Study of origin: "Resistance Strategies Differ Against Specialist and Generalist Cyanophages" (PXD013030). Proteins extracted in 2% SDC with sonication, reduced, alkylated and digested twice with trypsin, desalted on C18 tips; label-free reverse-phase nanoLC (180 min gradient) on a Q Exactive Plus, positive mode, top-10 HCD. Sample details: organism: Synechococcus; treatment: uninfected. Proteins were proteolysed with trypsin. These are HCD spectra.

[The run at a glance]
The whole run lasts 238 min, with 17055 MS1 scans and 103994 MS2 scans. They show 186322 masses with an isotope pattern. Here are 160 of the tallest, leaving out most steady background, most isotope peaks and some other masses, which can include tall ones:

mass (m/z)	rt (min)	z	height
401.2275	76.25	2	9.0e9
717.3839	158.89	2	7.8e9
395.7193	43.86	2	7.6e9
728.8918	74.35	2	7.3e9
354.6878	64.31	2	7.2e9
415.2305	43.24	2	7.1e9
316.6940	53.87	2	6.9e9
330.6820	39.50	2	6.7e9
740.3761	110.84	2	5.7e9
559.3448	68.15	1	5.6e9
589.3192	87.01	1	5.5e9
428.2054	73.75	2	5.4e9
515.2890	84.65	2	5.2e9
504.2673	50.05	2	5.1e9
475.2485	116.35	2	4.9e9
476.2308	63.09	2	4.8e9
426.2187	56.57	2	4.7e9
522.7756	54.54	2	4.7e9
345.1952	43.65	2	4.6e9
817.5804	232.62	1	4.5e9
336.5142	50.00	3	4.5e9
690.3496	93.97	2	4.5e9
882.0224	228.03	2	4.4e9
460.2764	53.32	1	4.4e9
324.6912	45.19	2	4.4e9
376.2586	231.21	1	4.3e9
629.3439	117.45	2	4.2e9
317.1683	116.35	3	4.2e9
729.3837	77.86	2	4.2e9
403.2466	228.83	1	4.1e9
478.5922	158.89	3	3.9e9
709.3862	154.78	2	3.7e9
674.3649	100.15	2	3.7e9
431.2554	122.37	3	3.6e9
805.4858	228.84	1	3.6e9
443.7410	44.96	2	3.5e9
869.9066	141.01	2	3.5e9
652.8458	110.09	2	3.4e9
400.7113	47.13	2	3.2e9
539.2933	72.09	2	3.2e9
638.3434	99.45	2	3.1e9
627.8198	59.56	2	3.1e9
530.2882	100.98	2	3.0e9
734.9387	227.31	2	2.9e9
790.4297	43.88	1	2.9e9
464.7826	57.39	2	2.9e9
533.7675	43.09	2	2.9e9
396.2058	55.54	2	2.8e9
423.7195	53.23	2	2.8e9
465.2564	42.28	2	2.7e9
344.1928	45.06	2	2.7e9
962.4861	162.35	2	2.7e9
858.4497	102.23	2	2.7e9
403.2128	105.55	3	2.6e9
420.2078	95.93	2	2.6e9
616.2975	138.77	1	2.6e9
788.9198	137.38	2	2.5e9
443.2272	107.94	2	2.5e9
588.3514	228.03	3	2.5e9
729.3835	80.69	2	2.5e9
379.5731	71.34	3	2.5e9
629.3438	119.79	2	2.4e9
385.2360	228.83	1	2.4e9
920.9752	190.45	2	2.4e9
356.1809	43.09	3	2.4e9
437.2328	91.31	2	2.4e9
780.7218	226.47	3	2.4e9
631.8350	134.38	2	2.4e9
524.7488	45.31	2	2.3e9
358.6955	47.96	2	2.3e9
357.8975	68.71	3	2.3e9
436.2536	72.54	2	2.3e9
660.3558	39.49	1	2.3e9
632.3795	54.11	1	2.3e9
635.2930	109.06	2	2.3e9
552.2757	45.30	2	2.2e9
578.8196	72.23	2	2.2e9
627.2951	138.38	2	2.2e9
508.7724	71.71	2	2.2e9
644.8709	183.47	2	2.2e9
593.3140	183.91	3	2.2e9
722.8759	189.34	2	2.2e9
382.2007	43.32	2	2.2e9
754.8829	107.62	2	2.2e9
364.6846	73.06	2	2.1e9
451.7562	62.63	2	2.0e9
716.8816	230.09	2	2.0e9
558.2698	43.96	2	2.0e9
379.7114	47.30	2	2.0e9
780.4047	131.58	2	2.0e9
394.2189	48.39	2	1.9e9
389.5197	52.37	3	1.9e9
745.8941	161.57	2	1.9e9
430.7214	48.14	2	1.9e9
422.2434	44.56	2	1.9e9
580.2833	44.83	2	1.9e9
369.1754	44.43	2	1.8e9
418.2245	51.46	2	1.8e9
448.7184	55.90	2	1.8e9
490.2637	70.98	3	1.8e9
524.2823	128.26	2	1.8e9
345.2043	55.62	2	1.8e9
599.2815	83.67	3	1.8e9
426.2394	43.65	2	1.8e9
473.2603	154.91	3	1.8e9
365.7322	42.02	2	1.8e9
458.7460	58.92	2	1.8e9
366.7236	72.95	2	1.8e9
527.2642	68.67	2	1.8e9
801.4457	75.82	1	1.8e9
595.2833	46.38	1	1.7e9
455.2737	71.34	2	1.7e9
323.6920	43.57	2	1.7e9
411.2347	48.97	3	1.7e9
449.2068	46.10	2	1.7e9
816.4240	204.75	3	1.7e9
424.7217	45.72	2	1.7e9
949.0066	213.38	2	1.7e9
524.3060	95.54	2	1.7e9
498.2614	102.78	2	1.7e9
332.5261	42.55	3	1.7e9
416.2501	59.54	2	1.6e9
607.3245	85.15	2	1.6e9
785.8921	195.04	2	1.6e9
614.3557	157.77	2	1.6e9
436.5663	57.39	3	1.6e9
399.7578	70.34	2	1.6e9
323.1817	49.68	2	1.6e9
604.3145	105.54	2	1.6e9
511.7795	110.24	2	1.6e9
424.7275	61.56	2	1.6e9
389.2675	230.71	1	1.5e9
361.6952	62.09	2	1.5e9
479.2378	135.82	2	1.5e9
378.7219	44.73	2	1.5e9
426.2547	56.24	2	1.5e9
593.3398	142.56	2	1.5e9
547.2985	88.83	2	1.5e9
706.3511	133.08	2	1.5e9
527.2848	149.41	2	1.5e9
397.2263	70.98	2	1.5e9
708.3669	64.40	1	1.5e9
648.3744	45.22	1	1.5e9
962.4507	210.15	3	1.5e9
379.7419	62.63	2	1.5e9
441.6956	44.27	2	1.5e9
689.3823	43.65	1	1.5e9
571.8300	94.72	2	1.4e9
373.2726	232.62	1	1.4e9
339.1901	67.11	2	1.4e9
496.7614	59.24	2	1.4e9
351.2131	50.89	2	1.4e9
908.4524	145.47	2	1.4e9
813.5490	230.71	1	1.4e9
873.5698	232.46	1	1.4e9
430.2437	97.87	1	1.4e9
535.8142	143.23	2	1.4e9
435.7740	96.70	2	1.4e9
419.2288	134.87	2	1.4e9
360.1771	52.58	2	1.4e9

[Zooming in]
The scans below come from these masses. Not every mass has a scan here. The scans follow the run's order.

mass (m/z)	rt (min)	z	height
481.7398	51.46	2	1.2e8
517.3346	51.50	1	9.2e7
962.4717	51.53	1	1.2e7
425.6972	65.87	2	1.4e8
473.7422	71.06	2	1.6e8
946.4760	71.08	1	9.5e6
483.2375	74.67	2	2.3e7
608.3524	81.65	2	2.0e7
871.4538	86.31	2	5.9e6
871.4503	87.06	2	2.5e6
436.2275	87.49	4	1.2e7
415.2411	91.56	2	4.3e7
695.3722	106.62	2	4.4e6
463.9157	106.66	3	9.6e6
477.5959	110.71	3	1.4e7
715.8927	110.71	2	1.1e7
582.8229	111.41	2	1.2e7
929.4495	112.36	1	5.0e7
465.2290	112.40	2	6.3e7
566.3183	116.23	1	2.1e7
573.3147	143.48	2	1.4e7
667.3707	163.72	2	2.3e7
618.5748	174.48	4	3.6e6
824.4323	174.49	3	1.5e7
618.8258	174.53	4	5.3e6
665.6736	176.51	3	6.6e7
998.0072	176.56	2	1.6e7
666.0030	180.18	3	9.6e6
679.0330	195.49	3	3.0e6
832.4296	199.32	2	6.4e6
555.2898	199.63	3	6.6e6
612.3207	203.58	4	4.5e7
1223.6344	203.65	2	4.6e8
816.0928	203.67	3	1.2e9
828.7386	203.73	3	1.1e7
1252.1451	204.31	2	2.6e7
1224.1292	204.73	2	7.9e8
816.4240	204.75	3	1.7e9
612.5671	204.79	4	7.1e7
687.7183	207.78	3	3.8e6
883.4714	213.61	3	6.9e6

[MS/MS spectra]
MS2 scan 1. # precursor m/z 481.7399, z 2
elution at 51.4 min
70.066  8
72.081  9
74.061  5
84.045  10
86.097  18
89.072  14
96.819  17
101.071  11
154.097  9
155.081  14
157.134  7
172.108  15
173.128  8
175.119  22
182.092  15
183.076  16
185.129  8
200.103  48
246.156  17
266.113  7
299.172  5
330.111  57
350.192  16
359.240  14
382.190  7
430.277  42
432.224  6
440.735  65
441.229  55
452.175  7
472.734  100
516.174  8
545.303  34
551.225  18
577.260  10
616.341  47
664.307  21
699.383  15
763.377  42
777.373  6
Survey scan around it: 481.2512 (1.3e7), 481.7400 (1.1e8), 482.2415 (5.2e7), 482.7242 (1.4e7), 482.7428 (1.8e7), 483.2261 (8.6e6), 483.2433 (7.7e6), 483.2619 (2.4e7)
Top hit: QAM[Oxidation]ADALAR
Estimated confidence: confident
Other candidates: none
Ions assigned: {"472.734": "precursor-H2O^2", "330.111": "b3-NH3", "200.103": "b2", "616.341": "y6", "430.277": "y4", "763.377": "y7", "545.303": "y5", "175.119": "y1", "86.097": "immonium L/I", "246.156": "y2", "350.192": "y7-CH4SO^2", "183.076": "b2-NH3", "182.092": "b2-H2O", "172.108": "a2", "359.240": "y3", "101.071": "a1", "84.045": "immonium Q-NH3", "185.129": "int(AL)", "516.174": "b5-NH3", "382.190": "y7^2", "157.134": "int(AL-CO)"}

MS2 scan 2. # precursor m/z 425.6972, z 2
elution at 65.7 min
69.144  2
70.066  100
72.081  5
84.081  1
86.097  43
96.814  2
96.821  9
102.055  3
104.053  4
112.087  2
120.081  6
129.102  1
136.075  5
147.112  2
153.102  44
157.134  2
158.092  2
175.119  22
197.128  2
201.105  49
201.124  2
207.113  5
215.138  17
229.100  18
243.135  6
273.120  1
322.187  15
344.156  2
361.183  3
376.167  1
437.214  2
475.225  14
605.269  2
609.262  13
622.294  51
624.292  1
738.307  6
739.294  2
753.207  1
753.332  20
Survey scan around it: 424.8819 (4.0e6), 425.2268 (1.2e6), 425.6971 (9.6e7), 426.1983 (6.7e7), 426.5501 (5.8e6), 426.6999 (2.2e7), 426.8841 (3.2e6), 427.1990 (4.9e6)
Top hit: PMFNADR
Estimated confidence: confident
Other candidates: none
Ions assigned: {"70.066": "immonium P", "622.294": "y5", "201.105": "a2", "175.119": "y1", "753.332": "y6", "229.100": "b2", "475.225": "y4", "120.081": "immonium F", "104.053": "immonium M", "361.183": "y3", "605.269": "y5-NH3", "158.092": "y1-NH3", "112.087": "immonium R-NH3", "344.156": "y3-NH3", "376.167": "b3", "273.120": "y2-NH3"}

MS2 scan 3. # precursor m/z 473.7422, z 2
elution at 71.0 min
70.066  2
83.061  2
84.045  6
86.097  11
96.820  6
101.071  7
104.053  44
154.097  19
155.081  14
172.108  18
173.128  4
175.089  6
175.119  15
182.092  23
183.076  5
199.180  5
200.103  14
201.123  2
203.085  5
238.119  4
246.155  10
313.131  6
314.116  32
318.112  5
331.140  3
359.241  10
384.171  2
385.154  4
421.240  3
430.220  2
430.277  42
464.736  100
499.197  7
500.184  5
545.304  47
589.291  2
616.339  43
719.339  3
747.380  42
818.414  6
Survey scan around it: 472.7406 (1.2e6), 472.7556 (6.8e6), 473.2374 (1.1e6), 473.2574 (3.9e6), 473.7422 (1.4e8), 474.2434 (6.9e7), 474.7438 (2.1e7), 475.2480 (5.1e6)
Compared with scan 1, this peptide measures about 16.00 Da lighter. Recurring here: that scan's b2, y1, y2, y3, y4, y5 and y6. Shifted by that mass: that scan's y7 to 747.380.
Top hit: QAMADALAR
Estimated confidence: confident
Other candidates: none
Ions assigned: {"464.736": "precursor-H2O^2", "545.304": "y5", "104.053": "immonium M", "616.339": "y6", "430.277": "y4", "747.380": "y7", "314.116": "b3-NH3", "182.092": "b2-H2O", "172.108": "a2", "175.119": "y1", "200.103": "b2", "86.097": "immonium L/I", "246.155": "y2", "359.241": "y3", "101.071": "a1", "499.197": "b5-H2O", "313.131": "b3-H2O", "175.089": "int(AM-CO)", "84.045": "immonium Q-NH3", "818.414": "y8", "318.112": "int(MAD)", "183.076": "b2-NH3", "500.184": "b5-NH3", "203.085": "int(AM)", "385.154": "b4-NH3", "331.140": "b3", "384.171": "b4-H2O"}

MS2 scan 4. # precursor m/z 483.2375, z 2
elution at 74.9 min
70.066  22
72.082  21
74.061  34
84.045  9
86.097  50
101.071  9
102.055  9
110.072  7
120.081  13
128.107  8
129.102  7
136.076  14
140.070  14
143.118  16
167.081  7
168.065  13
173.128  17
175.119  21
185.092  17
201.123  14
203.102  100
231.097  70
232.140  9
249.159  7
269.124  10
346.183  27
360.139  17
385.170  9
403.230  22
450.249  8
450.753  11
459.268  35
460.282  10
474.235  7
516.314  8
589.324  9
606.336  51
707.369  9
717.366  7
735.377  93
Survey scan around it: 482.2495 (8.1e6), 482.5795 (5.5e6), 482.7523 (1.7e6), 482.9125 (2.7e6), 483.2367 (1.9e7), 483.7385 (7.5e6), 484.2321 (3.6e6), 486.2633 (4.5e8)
Top hit: TEEFLNGR
Estimated confidence: confident
Other candidates: none
Ions assigned: {"203.102": "a2", "735.377": "y6", "231.097": "b2", "606.336": "y5", "86.097": "immonium L/I", "459.268": "y4", "74.061": "a1", "346.183": "y3", "175.119": "y1", "360.139": "b3", "120.081": "immonium F", "102.055": "immonium E", "84.045": "immonium E-H2O", "232.140": "y2", "717.366": "y6-H2O", "474.235": "precursor-H2O^2"}

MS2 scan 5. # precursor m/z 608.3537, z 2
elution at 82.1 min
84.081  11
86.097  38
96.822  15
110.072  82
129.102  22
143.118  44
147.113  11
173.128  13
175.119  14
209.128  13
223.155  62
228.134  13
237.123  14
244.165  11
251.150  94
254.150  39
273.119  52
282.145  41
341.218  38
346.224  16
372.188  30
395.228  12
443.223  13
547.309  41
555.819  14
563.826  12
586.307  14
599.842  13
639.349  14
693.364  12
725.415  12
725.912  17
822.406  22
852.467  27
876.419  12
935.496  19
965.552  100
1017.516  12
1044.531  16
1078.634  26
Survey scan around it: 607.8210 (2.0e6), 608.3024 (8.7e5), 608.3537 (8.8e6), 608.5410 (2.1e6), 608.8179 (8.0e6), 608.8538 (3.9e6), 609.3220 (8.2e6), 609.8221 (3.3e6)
Top hit: HLLGRPPINQA
Estimated confidence: confident
Other candidates: none
Ions assigned: {"965.552": "y9", "251.150": "b2", "110.072": "immonium H", "223.155": "a2", "86.097": "immonium L/I", "852.467": "y8", "1078.634": "y10", "346.224": "b3-H2O", "639.349": "y6", "228.134": "int(IN)", "599.842": "precursor-NH3^2", "563.826": "b10^2"}

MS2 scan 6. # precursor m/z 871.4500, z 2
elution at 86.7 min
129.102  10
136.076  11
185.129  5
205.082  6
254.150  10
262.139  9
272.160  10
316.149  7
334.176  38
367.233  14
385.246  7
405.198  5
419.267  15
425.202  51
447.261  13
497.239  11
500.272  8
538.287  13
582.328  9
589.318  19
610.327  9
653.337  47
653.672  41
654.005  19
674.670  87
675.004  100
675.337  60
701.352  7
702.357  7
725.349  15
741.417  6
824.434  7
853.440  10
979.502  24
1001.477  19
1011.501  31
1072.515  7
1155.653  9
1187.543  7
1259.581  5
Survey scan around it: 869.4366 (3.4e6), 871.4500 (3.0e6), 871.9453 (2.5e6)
Top hit: LKELADAPVGYSGHER
Estimated confidence: possible
Other candidates: none
Ions assigned: {"1001.477": "y9", "136.076": "immonium Y", "1072.515": "y10", "1187.543": "y11", "741.417": "b7"}

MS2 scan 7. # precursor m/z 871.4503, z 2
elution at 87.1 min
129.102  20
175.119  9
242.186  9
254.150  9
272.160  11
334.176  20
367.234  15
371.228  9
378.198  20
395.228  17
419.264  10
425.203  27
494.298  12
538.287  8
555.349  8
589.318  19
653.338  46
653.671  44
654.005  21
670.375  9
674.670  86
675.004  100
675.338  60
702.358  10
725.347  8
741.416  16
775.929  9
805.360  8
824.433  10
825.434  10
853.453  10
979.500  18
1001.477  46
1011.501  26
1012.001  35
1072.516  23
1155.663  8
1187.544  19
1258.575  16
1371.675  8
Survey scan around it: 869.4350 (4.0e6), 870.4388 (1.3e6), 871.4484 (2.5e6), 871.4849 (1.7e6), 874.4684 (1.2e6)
Top hit: LKELADAPVGYSGHER
Estimated confidence: confident
Other candidates: none
Ions assigned: {"1001.477": "y9", "1072.516": "y10", "1187.544": "y11", "1258.575": "y12", "741.416": "b7", "371.228": "b3", "254.150": "int(PVG)", "670.375": "b6", "175.119": "y1", "242.186": "b2", "805.360": "y7", "555.349": "b5", "1371.675": "y13"}

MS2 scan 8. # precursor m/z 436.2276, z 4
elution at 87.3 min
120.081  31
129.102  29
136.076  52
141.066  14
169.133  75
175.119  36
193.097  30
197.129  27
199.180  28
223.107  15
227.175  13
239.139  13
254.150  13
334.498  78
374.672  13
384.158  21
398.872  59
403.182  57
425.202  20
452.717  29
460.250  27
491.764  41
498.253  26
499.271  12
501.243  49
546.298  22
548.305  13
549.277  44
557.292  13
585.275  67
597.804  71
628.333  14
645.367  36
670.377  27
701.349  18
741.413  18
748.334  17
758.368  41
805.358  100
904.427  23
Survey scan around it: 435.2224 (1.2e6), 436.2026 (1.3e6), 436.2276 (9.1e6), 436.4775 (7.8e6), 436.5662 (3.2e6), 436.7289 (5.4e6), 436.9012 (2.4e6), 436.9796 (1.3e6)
Same neutral mass as scan 7, at another charge and at about the same time. Recurring here: that scan's b6, b7, y1 and y7.
Top hit: LKELADAPVGYSGHER
Estimated confidence: probable
Other candidates: none
Ions assigned: {"805.358": "y7", "334.498": "y9^3", "169.133": "int(PV-CO)", "585.275": "y5", "403.182": "y7^2", "136.076": "immonium Y", "501.243": "y9^2", "175.119": "y1", "452.717": "y8^2", "670.377": "b6", "197.129": "int(PV)", "904.427": "y8", "741.413": "b7", "748.334": "y6", "254.150": "int(PVG)", "374.672": "y6^2"}

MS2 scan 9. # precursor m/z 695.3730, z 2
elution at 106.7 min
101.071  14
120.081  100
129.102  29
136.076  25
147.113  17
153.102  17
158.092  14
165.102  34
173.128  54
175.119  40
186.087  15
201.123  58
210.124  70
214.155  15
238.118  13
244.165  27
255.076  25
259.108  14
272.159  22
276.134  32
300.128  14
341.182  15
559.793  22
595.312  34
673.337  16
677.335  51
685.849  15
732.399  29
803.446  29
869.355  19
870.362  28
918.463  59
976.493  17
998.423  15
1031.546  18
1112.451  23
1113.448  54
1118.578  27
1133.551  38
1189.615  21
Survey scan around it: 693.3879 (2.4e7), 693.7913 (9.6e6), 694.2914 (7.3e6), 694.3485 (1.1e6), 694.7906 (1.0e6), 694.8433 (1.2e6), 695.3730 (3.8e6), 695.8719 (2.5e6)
Top hit: SLASLN[Deamidated]AGDLSGKR
Estimated confidence: confident
Other candidates: none
Ions assigned: {"918.463": "y9", "201.123": "b2", "173.128": "a2", "175.119": "y1", "595.312": "y12^2", "732.399": "y7", "244.165": "a3", "1118.578": "y11", "559.793": "y11^2", "272.159": "b3", "1189.615": "y12", "1031.546": "y10", "341.182": "b4-H2O", "158.092": "y1-NH3"}

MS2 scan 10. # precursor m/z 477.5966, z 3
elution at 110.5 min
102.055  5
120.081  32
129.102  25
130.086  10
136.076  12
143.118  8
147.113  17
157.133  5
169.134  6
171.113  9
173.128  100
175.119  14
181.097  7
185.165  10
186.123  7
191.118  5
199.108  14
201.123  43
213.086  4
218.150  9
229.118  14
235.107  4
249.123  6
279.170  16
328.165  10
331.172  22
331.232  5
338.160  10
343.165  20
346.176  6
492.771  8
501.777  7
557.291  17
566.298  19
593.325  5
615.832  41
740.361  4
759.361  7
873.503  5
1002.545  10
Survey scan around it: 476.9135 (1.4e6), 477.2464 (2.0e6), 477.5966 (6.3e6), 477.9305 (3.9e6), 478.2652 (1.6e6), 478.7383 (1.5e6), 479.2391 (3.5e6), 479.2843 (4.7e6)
Top hit: SLVEEDK[Carbamidomethyl]LELAK
Estimated confidence: possible
Other candidates: SLVEED[Carbamidomethyl]KLELAK (unlikely); SLVEEDKLE[Carbamidomethyl]LAK (unlikely)
These differ only in where the modification sits.
Ions assigned under the best match: {"173.128": "a2", "201.123": "b2", "615.832": "y10^2", "129.102": "y1-H2O", "566.298": "y9^2", "557.291": "y9-H2O^2", "147.113": "y1", "229.118": "int(VE)", "130.086": "y1-NH3", "1002.545": "y8", "218.150": "y2", "492.771": "y8-H2O^2", "501.777": "y8^2", "102.055": "immonium E", "873.503": "y7", "331.232": "y3"}

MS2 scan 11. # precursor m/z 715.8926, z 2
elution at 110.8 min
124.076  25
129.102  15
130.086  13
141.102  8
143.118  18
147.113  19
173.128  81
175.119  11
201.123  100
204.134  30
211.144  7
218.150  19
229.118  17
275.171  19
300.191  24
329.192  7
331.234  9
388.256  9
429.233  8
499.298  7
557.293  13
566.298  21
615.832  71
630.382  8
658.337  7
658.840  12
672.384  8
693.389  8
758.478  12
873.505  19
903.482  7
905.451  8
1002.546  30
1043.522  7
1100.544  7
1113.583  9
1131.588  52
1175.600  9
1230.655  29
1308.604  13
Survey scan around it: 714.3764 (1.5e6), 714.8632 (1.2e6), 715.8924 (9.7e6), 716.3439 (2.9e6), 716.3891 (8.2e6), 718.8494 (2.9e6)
Top hit: SLVEEDKLE[Carbamidomethyl]LAK
Estimated confidence: likely
Other candidates: SLVEEDK[Carbamidomethyl]LELAK (unlikely)
These differ only in where the modification sits.
Ions assigned under the best match: {"201.123": "b2", "173.128": "a2", "615.832": "y10^2", "1131.588": "y9", "1002.546": "y8", "1230.655": "y10", "300.191": "b3", "566.298": "y9^2", "873.505": "y7", "218.150": "y2", "147.113": "y1", "229.118": "int(VE)", "129.102": "y1-H2O", "130.086": "y1-NH3", "557.293": "y9-H2O^2", "758.478": "y6", "331.234": "y3", "1113.583": "y9-H2O", "429.233": "b4", "630.382": "y5", "1100.544": "b9"}

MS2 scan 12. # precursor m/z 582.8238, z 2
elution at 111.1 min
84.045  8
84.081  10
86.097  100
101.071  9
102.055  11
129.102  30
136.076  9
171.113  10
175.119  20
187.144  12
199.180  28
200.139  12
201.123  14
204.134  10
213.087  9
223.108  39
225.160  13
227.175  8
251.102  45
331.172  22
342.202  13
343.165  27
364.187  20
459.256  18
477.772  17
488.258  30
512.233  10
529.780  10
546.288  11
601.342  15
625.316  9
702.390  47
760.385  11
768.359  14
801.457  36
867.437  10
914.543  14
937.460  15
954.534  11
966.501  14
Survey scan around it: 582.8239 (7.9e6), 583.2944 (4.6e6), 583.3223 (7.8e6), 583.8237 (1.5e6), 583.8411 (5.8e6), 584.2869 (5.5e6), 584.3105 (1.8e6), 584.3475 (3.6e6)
Top hit: SYIVTLGQQR
Estimated confidence: confident
Other candidates: none
Ions assigned: {"86.097": "immonium L/I", "702.390": "y6", "251.102": "b2", "223.108": "a2", "801.457": "y7", "488.258": "y4", "364.187": "b3", "175.119": "y1", "601.342": "y5", "914.543": "y8", "201.123": "int(VT)", "546.288": "b5-H2O", "171.113": "int(LG)", "101.071": "immonium Q", "136.076": "immonium Y", "84.045": "immonium Q-NH3"}

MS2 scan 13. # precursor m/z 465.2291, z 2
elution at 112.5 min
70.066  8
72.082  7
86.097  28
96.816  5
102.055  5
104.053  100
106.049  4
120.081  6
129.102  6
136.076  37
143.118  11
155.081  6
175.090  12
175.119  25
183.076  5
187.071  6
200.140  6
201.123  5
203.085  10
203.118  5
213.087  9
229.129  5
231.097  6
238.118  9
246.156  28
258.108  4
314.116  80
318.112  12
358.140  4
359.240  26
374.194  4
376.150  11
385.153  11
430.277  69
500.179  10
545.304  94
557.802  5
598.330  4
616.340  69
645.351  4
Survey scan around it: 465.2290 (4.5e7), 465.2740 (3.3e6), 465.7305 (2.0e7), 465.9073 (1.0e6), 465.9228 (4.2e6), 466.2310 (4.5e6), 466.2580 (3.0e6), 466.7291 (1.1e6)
Against scan 3, the neutral mass is about 17.03 Da lighter. The peaks in common include scan 3's y1, y2, y3, y4, y5 and y6. Moved by the same mass: scan 3's b2 to 183.076, b3 to 314.116.
Top hit: [Gln->pyro-Glu]-QAMADALAR
Estimated confidence: confident
Other candidates: none
Ions assigned: {"104.053": "immonium M", "545.304": "y5", "314.116": "b3", "616.340": "y6", "430.277": "y4", "246.156": "y2", "86.097": "immonium L/I", "359.240": "y3", "175.119": "y1", "175.090": "int(AM-CO)", "318.112": "int(MAD)", "385.153": "b4", "500.179": "b5", "203.085": "int(AM)", "155.081": "a2", "187.071": "int(AD)", "183.076": "b2", "229.129": "y2-NH3", "374.194": "y7^2", "598.330": "y6-H2O", "258.108": "int(ADA)"}

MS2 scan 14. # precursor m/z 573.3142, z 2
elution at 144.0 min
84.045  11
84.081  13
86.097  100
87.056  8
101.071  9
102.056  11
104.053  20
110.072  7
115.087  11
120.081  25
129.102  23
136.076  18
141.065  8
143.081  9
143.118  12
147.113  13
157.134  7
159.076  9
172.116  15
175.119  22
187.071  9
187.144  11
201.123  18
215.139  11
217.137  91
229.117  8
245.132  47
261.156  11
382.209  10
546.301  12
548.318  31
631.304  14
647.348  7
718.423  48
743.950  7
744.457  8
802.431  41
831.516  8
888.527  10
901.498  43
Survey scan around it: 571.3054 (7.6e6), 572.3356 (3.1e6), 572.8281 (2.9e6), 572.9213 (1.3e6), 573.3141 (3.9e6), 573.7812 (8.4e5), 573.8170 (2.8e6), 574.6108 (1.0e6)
Top hit: MLVGEELLNK
Estimated confidence: probable
Other candidates: none
Ions assigned: {"86.097": "immonium L/I", "217.137": "a2", "245.132": "b2", "901.498": "y8", "802.431": "y7", "129.102": "y1-H2O", "104.053": "immonium M", "147.113": "y1", "84.081": "immonium K-NH3", "84.045": "immonium E-H2O", "261.156": "y2", "102.056": "immonium E", "159.076": "int(GE-CO)", "187.071": "int(GE)", "87.056": "immonium N"}

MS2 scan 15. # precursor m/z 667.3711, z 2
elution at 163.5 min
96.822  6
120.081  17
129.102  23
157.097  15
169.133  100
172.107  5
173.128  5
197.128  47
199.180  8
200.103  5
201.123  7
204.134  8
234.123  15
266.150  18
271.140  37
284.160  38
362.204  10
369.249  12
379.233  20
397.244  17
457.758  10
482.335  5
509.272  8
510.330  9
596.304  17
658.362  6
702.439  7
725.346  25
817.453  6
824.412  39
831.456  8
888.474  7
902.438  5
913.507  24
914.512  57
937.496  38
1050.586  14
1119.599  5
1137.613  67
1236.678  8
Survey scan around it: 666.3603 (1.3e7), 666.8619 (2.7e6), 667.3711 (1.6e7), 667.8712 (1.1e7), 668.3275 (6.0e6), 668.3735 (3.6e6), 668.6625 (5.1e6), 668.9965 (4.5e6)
Top hit: PVSILVESFGTGK
Estimated confidence: confident
Other candidates: none
Ions assigned: {"169.133": "a2", "1137.613": "y11", "197.128": "b2", "824.412": "y8", "284.160": "b3", "937.496": "y9", "725.346": "y7", "129.102": "y1-H2O", "379.233": "b4-H2O", "266.150": "b3-H2O", "120.081": "immonium F", "596.304": "y6", "397.244": "b4", "1050.586": "y10", "369.249": "a4", "362.204": "y4", "510.330": "b5", "1236.678": "y12", "509.272": "y5", "204.134": "y2", "201.123": "int(SI)", "658.362": "precursor-H2O^2", "1119.599": "y11-H2O", "482.335": "a5", "173.128": "int(SI-CO)"}

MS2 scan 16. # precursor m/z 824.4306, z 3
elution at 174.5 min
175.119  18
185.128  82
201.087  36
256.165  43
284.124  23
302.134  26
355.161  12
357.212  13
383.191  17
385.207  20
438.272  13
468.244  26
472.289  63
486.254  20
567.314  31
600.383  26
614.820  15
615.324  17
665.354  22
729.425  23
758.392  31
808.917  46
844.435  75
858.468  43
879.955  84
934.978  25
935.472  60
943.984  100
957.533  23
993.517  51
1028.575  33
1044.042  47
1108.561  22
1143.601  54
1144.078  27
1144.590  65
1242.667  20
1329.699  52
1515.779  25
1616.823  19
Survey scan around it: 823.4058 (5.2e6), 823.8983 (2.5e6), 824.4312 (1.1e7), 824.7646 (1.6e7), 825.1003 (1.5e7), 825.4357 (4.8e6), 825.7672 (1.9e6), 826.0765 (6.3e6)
Top hit: ALAETVQAATWSVDAVEEKPTVR
Estimated confidence: confident
Other candidates: none
Ions assigned: {"943.984": "y17^2", "879.955": "y16^2", "185.128": "b2", "844.435": "y15^2", "1144.590": "y21^2 iso1", "472.289": "y4", "935.472": "y17-NH3^2", "1143.601": "y10", "1329.699": "y12", "993.517": "y18^2", "1044.042": "y19^2", "808.917": "y14^2", "256.165": "b3", "858.468": "y7", "201.087": "int(AE)", "1028.575": "y9", "567.314": "b6-H2O", "758.392": "y13^2", "1144.078": "y21^2", "468.244": "b5-H2O", "600.383": "y5", "302.134": "int(AET)", "1515.779": "y13", "934.978": "y17-H2O^2", "284.124": "int(AET-H2O)", "957.533": "y8", "729.425": "y6", "665.354": "y12^2", "1108.561": "y20^2", "1242.667": "y11", "385.207": "b4", "486.254": "b5", "1616.823": "y14", "175.119": "y1", "357.212": "a4"}

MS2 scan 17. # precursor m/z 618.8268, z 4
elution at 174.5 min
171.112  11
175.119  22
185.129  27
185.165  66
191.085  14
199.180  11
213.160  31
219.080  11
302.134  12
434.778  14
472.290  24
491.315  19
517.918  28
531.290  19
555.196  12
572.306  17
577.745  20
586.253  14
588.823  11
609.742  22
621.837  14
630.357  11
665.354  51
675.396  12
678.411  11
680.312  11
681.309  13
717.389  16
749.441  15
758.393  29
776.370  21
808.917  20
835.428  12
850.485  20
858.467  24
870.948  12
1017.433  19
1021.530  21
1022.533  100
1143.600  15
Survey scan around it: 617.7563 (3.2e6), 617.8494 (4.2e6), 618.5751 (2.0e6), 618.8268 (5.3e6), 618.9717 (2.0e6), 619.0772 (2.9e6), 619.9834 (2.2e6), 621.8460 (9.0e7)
Top hit: ALAETVQAATWSVDAVEEKPTVR at M+1
Estimated confidence: probable
Other candidates: none
Ions assigned: {"665.354": "y12^2", "758.393": "y13^2", "185.129": "b2", "472.290": "y4", "858.467": "y7", "175.119": "y1", "808.917": "y14^2", "572.306": "y10^2", "1143.600": "y10", "621.837": "y11^2", "835.428": "y15-H2O^2", "870.948": "y16-H2O^2", "302.134": "int(AET)"}

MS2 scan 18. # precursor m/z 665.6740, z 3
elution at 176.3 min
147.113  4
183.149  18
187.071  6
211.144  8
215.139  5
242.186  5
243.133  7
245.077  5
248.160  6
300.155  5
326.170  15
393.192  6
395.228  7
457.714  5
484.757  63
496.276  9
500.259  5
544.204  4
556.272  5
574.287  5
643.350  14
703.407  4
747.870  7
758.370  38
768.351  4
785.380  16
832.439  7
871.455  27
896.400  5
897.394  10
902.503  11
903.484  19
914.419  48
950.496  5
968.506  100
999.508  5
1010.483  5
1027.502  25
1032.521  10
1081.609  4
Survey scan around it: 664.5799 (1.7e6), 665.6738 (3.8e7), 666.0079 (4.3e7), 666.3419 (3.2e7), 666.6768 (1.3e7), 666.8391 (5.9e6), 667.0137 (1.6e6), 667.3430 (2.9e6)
Top hit: LKAENNDELPLDFTFTK
Estimated confidence: confident
Other candidates: none
Ions assigned: {"968.506": "y8", "484.757": "y8^2", "914.419": "b8", "758.370": "y6", "871.455": "y7", "1027.502": "b9", "183.149": "int(LP-CO)", "785.380": "b7", "326.170": "int(PLD)", "643.350": "y5", "897.394": "b8-NH3", "496.276": "y4", "211.144": "int(LP)", "243.133": "int(EL)", "395.228": "y3", "393.192": "b7^2", "248.160": "y2", "457.714": "b8^2", "215.139": "int(EL-CO)", "950.496": "y8-H2O", "1010.483": "b9-NH3", "245.077": "int(DE)", "242.186": "b2", "999.508": "a9", "574.287": "int(PLDFT)", "147.113": "y1", "768.351": "b7-NH3"}

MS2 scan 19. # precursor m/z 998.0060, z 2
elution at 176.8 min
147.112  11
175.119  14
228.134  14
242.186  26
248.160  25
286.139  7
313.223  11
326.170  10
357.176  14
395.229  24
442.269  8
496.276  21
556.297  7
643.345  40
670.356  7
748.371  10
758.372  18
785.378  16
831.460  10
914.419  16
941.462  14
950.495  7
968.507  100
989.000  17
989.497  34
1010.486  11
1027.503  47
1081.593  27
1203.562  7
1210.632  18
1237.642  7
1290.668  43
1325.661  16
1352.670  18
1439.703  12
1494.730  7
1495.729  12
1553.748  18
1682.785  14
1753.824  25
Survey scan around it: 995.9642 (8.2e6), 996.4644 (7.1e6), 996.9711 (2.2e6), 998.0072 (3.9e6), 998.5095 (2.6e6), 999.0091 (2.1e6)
Same neutral mass as scan 18, at another charge and at about the same time. Shared peaks include that scan's b9, y1, y2, y3, y4, y5, y6 and y8.
Top hit: LKAENNDELPLDFTFTK
Estimated confidence: confident
Other candidates: none
Ions assigned: {"968.507": "y8", "1027.503": "b9", "643.345": "y5", "989.497": "precursor-NH3^2", "1081.593": "y9", "242.186": "b2", "1753.824": "y15", "248.160": "y2", "395.229": "y3", "496.276": "y4", "1352.670": "b12", "758.372": "y6", "1553.748": "y13", "1210.632": "y10", "989.000": "precursor-H2O^2", "785.378": "b7", "914.419": "b8", "1325.661": "y11", "941.462": "y16^2", "1682.785": "y14", "1439.703": "y12", "147.112": "y1", "1010.486": "b9-NH3", "313.223": "b3", "326.170": "int(PLD)", "442.269": "b4", "950.495": "y8-H2O", "1237.642": "b11", "670.356": "b6"}

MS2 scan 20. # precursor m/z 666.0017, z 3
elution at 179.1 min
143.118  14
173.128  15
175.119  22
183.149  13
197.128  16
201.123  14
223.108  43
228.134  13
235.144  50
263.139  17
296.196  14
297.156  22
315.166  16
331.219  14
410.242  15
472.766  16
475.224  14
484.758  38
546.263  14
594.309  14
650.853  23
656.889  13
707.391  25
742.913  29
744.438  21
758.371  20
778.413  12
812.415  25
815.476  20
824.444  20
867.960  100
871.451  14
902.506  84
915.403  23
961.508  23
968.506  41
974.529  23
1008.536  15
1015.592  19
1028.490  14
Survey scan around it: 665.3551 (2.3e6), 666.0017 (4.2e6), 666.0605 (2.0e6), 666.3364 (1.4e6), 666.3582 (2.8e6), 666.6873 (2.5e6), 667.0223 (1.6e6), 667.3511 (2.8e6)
Top hit: LKAENN[Deamidated]DELPLDFTFTK
Estimated confidence: possible
Other candidates: LKAEN[Deamidated]NDELPLDFTFTK (possible)
These differ only in where the modification sits.
Ions assigned under the best match: {"968.506": "y8", "484.758": "y8^2", "915.403": "b8", "758.371": "y6", "296.196": "b3-NH3", "871.451": "y7", "1028.490": "b9"}

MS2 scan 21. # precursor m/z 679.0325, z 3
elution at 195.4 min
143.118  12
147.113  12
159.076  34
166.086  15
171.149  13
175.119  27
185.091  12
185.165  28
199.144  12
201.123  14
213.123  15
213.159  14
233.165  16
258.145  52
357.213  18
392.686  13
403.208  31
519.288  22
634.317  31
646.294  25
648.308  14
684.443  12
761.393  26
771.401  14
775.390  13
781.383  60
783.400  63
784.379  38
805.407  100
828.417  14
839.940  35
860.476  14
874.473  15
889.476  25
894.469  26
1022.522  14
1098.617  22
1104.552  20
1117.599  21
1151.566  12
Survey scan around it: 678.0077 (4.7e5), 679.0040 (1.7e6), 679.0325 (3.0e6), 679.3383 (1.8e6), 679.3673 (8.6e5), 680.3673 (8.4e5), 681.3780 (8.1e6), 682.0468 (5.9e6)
Top hit: SAVVLPNHLDAIPGFDELK
Estimated confidence: probable
Other candidates: none
Ions assigned: {"805.407": "y7", "783.400": "y14^2", "258.145": "b3", "839.940": "y15^2", "159.076": "b2", "403.208": "y7^2", "185.165": "int(VL-CO)", "889.476": "y16^2", "1117.599": "b11", "1104.552": "y10", "357.213": "b4", "213.159": "int(VL)", "648.308": "int(PNHLDA)", "171.149": "int(VV-CO)", "147.113": "y1", "199.144": "int(VV)"}

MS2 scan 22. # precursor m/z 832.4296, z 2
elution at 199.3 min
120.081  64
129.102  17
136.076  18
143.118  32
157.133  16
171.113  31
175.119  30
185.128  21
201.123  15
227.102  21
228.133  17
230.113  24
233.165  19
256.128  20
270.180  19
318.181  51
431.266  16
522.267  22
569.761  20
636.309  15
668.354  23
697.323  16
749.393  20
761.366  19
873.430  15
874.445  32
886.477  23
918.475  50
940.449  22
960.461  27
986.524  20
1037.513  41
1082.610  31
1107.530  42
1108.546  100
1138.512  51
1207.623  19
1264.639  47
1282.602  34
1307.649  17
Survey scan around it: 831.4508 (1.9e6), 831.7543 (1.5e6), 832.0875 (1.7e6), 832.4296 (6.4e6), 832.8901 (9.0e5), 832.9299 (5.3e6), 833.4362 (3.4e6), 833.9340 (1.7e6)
Top hit: GLTQGVAYLEQEIDK
Estimated confidence: confident
Other candidates: none
Ions assigned: {"1108.546": "y9", "1264.639": "y11", "1037.513": "y8", "143.118": "a2", "874.445": "y7", "171.113": "b2", "1207.623": "y10", "761.366": "y6", "136.076": "immonium Y", "129.102": "y1-H2O", "228.133": "int(GVA)"}
Likely interfering peptide: VGLLGDDFVLNPSYR, charge 2, m/z 832.93; its peaks: y1 175.119, b3 270.180, y4 522.267, y5 636.309, y6 749.393, y11 1282.602

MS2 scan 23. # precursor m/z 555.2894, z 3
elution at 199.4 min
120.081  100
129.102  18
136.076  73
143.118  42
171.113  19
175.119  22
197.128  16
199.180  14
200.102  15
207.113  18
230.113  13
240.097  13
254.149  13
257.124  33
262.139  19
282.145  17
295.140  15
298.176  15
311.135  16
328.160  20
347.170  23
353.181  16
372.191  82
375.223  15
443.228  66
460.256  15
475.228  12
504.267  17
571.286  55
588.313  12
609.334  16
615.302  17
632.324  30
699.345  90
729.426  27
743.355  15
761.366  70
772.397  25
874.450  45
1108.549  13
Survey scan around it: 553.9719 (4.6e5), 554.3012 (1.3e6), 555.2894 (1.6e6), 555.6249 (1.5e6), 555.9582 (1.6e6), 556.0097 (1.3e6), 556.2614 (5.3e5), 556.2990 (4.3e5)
Same neutral mass as scan 22, at another charge and at about the same time. The peaks in common include that scan's b2, y6, y7 and y9.
Top hit: GLTQGVAYLEQEIDK
Estimated confidence: confident
Other candidates: none
Ions assigned: {"136.076": "immonium Y", "761.366": "y6", "874.450": "y7", "143.118": "a2", "632.324": "y5", "772.397": "b8-H2O", "171.113": "b2", "262.139": "y2", "129.102": "y1-H2O", "504.267": "y4", "615.302": "y5-NH3", "609.334": "b7-H2O", "375.223": "y3", "743.355": "y6-H2O", "1108.549": "y9", "254.149": "b3-H2O"}

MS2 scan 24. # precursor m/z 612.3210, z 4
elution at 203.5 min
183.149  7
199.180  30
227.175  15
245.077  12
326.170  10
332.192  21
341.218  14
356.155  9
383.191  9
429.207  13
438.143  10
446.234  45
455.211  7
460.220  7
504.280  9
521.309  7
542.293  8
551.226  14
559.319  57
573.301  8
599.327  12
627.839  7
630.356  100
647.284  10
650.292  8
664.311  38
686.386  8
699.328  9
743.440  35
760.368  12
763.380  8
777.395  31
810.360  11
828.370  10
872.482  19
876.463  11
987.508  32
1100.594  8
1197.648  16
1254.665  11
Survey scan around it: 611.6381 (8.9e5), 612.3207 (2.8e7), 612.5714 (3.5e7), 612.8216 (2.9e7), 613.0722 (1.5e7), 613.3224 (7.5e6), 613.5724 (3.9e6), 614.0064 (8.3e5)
Top hit: LINYC[Carbamidomethyl]LVTGGTGPLDELAINGQK
Estimated confidence: confident
Other candidates: none
Ions assigned: {"630.356": "y6", "559.319": "y5", "446.234": "y4", "664.311": "b5", "743.440": "y7", "987.508": "y9", "777.395": "b6", "199.180": "a2", "332.192": "y3", "872.482": "y8", "1197.648": "y11", "227.175": "b2", "551.226": "int(INYC[Carbamidomethyl])", "341.218": "b3", "429.207": "y4-NH3", "760.368": "b6-NH3", "599.327": "y11^2", "245.077": "int(DE)", "1254.665": "y12", "876.463": "b7", "438.143": "int(NYC[Carbamidomethyl])", "326.170": "int(PLD)", "647.284": "b5-NH3", "383.191": "int(GPLD)", "504.280": "b4", "542.293": "y5-NH3", "1100.594": "y10", "627.839": "y12^2", "455.211": "int(PLDE)"}

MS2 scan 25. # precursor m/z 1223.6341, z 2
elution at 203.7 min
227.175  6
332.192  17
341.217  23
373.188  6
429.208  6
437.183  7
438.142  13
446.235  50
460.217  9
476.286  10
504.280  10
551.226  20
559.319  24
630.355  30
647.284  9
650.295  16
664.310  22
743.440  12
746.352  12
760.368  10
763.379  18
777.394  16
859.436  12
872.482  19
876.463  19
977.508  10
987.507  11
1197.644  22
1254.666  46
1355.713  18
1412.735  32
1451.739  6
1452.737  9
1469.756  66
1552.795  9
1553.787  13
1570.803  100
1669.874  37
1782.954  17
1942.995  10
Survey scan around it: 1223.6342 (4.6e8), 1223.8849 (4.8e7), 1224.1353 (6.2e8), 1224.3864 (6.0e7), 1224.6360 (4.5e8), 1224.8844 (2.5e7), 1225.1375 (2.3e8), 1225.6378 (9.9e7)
Same neutral mass as scan 24, in a different charge state and at about the same time. Recurring here: that scan's y4, y5, y6, y7, y8, y9, y11 and y12.
Top hit: LINYC[Carbamidomethyl]LVTGGTGPLDELAINGQK
Estimated confidence: confident
Other candidates: none
Ions assigned: {"1570.803": "y16", "1469.756": "y15", "446.235": "y4", "1254.666": "y12", "1669.874": "y17", "1412.735": "y14", "630.355": "y6", "559.319": "y5", "341.217": "b3", "664.310": "b5", "1197.644": "y11", "551.226": "int(INYC[Carbamidomethyl])", "872.482": "y8", "876.463": "b7", "1355.713": "y13", "1782.954": "y18", "332.192": "y3", "777.394": "b6", "438.142": "int(NYC[Carbamidomethyl])", "1553.787": "y16-NH3", "743.440": "y7", "859.436": "b7-NH3", "987.507": "y9", "504.280": "b4", "1942.995": "y19", "760.368": "b6-NH3", "476.286": "a4", "977.508": "b8", "1552.795": "y16-H2O", "647.284": "b5-NH3", "1452.737": "y15-NH3", "437.183": "int(YC[Carbamidomethyl]L)", "1451.739": "y15-H2O", "373.188": "int(C[Carbamidomethyl]LV)", "429.208": "y4-NH3", "227.175": "b2"}

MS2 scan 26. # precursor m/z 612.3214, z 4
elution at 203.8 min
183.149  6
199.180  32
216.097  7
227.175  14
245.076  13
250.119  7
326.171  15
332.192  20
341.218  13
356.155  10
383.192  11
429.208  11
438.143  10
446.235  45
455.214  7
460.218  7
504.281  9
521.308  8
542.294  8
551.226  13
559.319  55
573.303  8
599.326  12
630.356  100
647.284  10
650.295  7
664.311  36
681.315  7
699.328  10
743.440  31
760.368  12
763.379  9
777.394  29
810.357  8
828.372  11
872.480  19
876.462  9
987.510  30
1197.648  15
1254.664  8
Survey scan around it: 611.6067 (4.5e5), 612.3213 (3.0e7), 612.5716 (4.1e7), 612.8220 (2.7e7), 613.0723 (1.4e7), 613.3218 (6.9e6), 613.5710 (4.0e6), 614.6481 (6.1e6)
Same precursor as scan 24 and at about the same time. Recurring here: that scan's y5, y6, y7, y8, y9, y11, y11^2 and y12.
Top hit: LINYC[Carbamidomethyl]LVTGGTGPLDELAINGQK
Estimated confidence: confident
Other candidates: none
Ions assigned: {"630.356": "y6", "559.319": "y5", "446.235": "y4", "664.311": "b5", "199.180": "a2", "743.440": "y7", "987.510": "y9", "777.394": "b6", "332.192": "y3", "872.480": "y8", "1197.648": "y11", "326.171": "int(PLD)", "227.175": "b2", "341.218": "b3", "245.076": "int(DE)", "551.226": "int(INYC[Carbamidomethyl])", "599.326": "y11^2", "760.368": "b6-NH3", "383.192": "int(GPLD)", "429.208": "y4-NH3", "647.284": "b5-NH3", "438.143": "int(NYC[Carbamidomethyl])", "876.462": "b7", "504.281": "b4", "1254.664": "y12", "542.294": "y5-NH3", "455.214": "int(PLDE)", "216.097": "int(TGG)"}

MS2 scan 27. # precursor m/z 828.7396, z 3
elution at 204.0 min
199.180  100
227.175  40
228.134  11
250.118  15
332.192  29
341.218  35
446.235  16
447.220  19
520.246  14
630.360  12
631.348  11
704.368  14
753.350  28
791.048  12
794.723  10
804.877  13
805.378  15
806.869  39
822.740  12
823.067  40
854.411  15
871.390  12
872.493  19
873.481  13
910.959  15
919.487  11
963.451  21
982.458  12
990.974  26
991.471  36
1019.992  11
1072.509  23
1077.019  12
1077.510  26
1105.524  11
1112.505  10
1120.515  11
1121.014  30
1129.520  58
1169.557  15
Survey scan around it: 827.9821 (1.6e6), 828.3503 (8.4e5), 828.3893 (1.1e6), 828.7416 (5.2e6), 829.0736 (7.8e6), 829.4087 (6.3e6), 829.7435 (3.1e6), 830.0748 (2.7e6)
Top hit: LINYC[Carbamidomethyl]LVTGGTGPLDELAINGQK + a calcium ion in place of two protons (+37.947 Da) (site open)
Estimated confidence: possible
Other candidates: none
Ions assigned: {"199.180": "a2", "1129.520": "y21^2", "227.175": "b2", "823.067": "precursor-NH3^3", "991.471": "y19^2 iso1", "341.218": "b3", "1121.014": "y21-NH3^2", "332.192": "y3", "753.350": "y21^3", "990.974": "y19^2", "1072.509": "y20^2", "872.493": "y8", "446.235": "y4", "854.411": "y17^2", "910.959": "y18^2", "805.378": "y16^2 iso1", "804.877": "y16^2", "982.458": "y19-NH3^2", "630.360": "y6", "822.740": "precursor-H2O^3", "791.048": "y22^3", "228.134": "int(IN)", "1120.515": "y10-H2O"}

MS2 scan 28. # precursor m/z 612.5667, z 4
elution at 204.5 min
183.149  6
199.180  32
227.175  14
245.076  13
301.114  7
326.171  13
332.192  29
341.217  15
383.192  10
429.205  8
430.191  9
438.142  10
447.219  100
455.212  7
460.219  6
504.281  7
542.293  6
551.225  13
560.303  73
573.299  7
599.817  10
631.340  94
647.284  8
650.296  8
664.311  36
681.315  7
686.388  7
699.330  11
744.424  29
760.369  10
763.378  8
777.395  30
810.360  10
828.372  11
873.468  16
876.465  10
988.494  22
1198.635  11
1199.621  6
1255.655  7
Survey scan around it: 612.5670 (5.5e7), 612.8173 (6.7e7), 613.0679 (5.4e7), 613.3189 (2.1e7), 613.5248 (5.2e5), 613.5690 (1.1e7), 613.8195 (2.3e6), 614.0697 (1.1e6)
Compared with scan 26, this peptide measures about 0.98 Da heavier. The peaks in common include that scan's b2, b3, b4, b5, b6, b7 and y3. Shifted by that mass: that scan's y4 to 447.219, y5 to 560.303, y6 to 631.340, y7 to 744.424, y8 to 873.468.
Top hit: LINYC[Carbamidomethyl]LVTGGTGPLDELAIN[Deamidated]GQK
Estimated confidence: confident
Other candidates: none
Ions assigned: {"447.219": "y4", "631.340": "y6", "560.303": "y5", "664.311": "b5", "199.180": "a2", "777.395": "b6", "332.192": "y3", "744.424": "y7", "988.494": "y9", "873.468": "y8", "341.217": "b3", "227.175": "b2", "551.225": "int(INYC[Carbamidomethyl])", "245.076": "int(DE)", "326.171": "int(PLD)", "1198.635": "y11", "599.817": "y11^2", "876.465": "b7", "383.192": "int(GPLD)", "760.369": "b6-NH3", "438.142": "int(NYC[Carbamidomethyl])", "430.191": "y4-NH3", "647.284": "b5-NH3", "429.205": "y4-H2O", "301.114": "int(N[Deamidated]GQ)", "504.281": "b4", "455.212": "int(PLDE)", "1255.655": "y12"}

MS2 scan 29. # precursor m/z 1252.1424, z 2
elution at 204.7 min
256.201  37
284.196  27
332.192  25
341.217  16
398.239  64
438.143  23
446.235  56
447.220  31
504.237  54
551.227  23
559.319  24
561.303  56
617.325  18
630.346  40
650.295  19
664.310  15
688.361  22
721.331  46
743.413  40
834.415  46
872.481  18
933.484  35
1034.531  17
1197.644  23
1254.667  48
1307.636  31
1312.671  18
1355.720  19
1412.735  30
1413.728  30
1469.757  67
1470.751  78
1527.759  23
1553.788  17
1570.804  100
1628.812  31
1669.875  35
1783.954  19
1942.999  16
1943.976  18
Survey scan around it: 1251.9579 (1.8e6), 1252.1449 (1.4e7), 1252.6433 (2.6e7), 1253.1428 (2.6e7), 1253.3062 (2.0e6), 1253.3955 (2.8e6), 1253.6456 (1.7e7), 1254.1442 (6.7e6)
Compared with scan 26, the neutral mass is about 57.01 Da heavier. Recurring here: that scan's y3, y4, y5, y8, y11 and y12. Moved by the same mass: that scan's b2 to 284.196, b3 to 398.239, b4 to 561.303, b5 to 721.331, b6 to 834.415.
Top hit: [Carbamidomethyl]-LINYC[Carbamidomethyl]LVTGGTGPLDELAINGQK
Estimated confidence: likely
Other candidates: none
Ions assigned: {"1570.804": "y16", "1470.751": "y15 iso1", "1469.757": "y15", "398.239": "b3", "561.303": "b4", "446.235": "y4", "1254.667": "y12", "834.415": "b6", "721.331": "b5", "256.201": "a2", "933.484": "b7", "1669.875": "y17", "1413.728": "y14 iso1", "1412.735": "y14", "284.196": "b2", "332.192": "y3", "559.319": "y5", "551.227": "int(INYC[Carbamidomethyl])", "438.143": "int(NYC[Carbamidomethyl])", "1197.644": "y11", "1355.720": "y13", "872.481": "y8", "1034.531": "b8", "1553.788": "y16-NH3", "1942.999": "y19"}

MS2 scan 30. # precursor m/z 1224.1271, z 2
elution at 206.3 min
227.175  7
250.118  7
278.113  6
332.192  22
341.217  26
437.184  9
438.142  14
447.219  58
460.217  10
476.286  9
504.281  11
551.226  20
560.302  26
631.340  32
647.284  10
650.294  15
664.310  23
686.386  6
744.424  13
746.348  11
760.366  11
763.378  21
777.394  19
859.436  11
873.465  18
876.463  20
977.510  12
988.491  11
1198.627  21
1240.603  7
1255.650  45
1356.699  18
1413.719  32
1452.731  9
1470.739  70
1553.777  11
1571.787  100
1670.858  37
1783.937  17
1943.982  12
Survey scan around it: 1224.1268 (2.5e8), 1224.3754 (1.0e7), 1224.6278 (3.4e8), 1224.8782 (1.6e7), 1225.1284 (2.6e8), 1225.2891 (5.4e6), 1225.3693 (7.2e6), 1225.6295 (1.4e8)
Same neutral mass as scan 28, at another charge, but 2 min later. Shared peaks include that scan's y4, y5, y6, y7, y8, y9, y11 and y12.
Top hit: LINYC[Carbamidomethyl]LVTGGTGPLDELAIN[Deamidated]GQK
Estimated confidence: confident
Other candidates: none
Ions assigned: {"1571.787": "y16", "1470.739": "y15", "447.219": "y4", "1255.650": "y12", "1670.858": "y17", "631.340": "y6", "1413.719": "y14", "560.302": "y5", "341.217": "b3", "664.310": "b5", "332.192": "y3", "1198.627": "y11", "551.226": "int(INYC[Carbamidomethyl])", "876.463": "b7", "777.394": "b6", "873.465": "y8", "1356.699": "y13", "1783.937": "y18", "438.142": "int(NYC[Carbamidomethyl])", "744.424": "y7", "1943.982": "y19", "977.510": "b8", "504.281": "b4", "1553.777": "y16-H2O", "859.436": "b7-NH3", "988.491": "y9", "760.366": "b6-NH3", "647.284": "b5-NH3", "476.286": "a4", "1452.731": "y15-H2O", "437.184": "int(YC[Carbamidomethyl]L)", "227.175": "b2", "250.118": "int(NY-CO)", "278.113": "int(NY)"}

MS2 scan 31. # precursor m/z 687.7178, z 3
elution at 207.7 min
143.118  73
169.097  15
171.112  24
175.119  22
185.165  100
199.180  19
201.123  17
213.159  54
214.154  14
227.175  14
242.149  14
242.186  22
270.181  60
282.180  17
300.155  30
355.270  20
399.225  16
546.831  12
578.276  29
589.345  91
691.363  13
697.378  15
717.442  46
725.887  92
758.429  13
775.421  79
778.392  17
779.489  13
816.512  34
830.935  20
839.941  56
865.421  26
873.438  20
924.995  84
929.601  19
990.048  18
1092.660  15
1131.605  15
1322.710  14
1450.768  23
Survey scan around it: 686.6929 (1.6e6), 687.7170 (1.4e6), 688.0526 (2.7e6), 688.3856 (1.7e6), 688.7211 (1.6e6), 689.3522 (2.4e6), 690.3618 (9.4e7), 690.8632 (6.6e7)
Top hit: VLGLEVGADDYLVKPFGLR
Estimated confidence: confident
Other candidates: none
Ions assigned: {"185.165": "a2", "725.887": "y13^2", "589.345": "y5", "924.995": "y17^2", "775.421": "y14^2", "143.118": "int(LG-CO)", "270.181": "b3", "839.941": "y15^2", "213.159": "b2", "717.442": "y6", "816.512": "y7", "300.155": "int(GLE)", "171.112": "int(LG)", "1450.768": "y13", "175.119": "y1", "242.186": "a3", "830.935": "y15-H2O^2", "929.601": "y8", "399.225": "int(GLEV)", "1092.660": "y9", "697.378": "y12^2", "1322.710": "y11", "546.831": "y9^2"}

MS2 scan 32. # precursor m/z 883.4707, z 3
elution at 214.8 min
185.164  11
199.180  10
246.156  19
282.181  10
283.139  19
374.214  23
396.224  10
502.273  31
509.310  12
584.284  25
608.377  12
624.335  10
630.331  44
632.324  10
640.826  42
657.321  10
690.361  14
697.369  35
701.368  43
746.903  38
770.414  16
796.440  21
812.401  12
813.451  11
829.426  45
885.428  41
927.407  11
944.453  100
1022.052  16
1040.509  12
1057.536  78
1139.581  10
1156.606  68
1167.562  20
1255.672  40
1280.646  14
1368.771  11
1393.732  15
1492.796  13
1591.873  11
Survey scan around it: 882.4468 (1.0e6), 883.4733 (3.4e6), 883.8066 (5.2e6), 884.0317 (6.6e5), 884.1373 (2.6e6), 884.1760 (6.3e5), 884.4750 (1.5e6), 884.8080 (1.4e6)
Top hit: IKQGDEVDPGQLLVVLDQAQQQAR
Estimated confidence: confident
Other candidates: none
Ions assigned: {"944.453": "y8", "1057.536": "y9", "1156.606": "y10", "829.426": "y7", "630.331": "y5", "701.368": "y6", "640.826": "b12^2", "885.428": "b8", "1255.672": "y11", "746.903": "b14^2", "697.369": "b13^2", "502.273": "y4", "584.284": "b11^2", "374.214": "y3", "796.440": "b15^2", "1167.562": "b11", "246.156": "y2", "283.139": "int(PGQ)", "1393.732": "b13", "1280.646": "b12", "1492.796": "b14", "812.401": "y7-NH3", "1040.509": "y9-NH3", "509.310": "int(PGQLL)", "608.377": "int(PGQLLV)", "1591.873": "b15", "396.224": "int(PGQL)", "1139.581": "y10-NH3"}

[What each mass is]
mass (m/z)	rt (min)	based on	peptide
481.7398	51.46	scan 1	QAM[Oxidation]ADALAR
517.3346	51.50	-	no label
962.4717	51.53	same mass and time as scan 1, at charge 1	QAM[Oxidation]ADALAR
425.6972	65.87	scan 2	PMFNADR
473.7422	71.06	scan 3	QAMADALAR
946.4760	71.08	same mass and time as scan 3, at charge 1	QAMADALAR
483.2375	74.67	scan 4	TEEFLNGR
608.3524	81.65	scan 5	HLLGRPPINQA
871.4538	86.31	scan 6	LKELADAPVGYSGHER (uncertain)
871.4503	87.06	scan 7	LKELADAPVGYSGHER
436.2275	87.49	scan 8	LKELADAPVGYSGHER
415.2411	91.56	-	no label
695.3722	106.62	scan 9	SLASLN[Deamidated]AGDLSGKR
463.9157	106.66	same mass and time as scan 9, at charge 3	SLASLN[Deamidated]AGDLSGKR
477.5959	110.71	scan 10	SLVEEDK[Carbamidomethyl]LELAK (only a guess)
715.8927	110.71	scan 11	SLVEEDKLE[Carbamidomethyl]LAK (uncertain)
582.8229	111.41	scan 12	SYIVTLGQQR
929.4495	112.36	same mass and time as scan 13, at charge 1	[Gln->pyro-Glu]-QAMADALAR
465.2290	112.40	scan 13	[Gln->pyro-Glu]-QAMADALAR
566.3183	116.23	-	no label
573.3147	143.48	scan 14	MLVGEELLNK
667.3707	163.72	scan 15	PVSILVESFGTGK
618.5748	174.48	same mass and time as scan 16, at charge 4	ALAETVQAATWSVDAVEEKPTVR
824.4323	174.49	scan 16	ALAETVQAATWSVDAVEEKPTVR
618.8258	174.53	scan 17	ALAETVQAATWSVDAVEEKPTVR at M+1
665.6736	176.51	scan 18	LKAENNDELPLDFTFTK
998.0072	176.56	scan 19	LKAENNDELPLDFTFTK
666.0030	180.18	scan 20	LKAENN[Deamidated]DELPLDFTFTK (only a guess)
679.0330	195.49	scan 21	SAVVLPNHLDAIPGFDELK
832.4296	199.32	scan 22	GLTQGVAYLEQEIDK
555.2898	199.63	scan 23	GLTQGVAYLEQEIDK
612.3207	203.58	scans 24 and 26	LINYC[Carbamidomethyl]LVTGGTGPLDELAINGQK
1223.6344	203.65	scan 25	LINYC[Carbamidomethyl]LVTGGTGPLDELAINGQK
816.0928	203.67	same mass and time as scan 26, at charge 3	LINYC[Carbamidomethyl]LVTGGTGPLDELAINGQK
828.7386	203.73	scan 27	LINYC[Carbamidomethyl]LVTGGTGPLDELAINGQK + a calcium ion in place of two protons (+37.947 Da) (site open) (only a guess)
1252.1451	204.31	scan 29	[Carbamidomethyl]-LINYC[Carbamidomethyl]LVTGGTGPLDELAINGQK (uncertain)
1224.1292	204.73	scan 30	LINYC[Carbamidomethyl]LVTGGTGPLDELAIN[Deamidated]GQK
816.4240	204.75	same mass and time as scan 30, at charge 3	LINYC[Carbamidomethyl]LVTGGTGPLDELAIN[Deamidated]GQK
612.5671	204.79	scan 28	LINYC[Carbamidomethyl]LVTGGTGPLDELAIN[Deamidated]GQK
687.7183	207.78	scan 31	VLGLEVGADDYLVKPFGLR
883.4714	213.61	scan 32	IKQGDEVDPGQLLVVLDQAQQQAR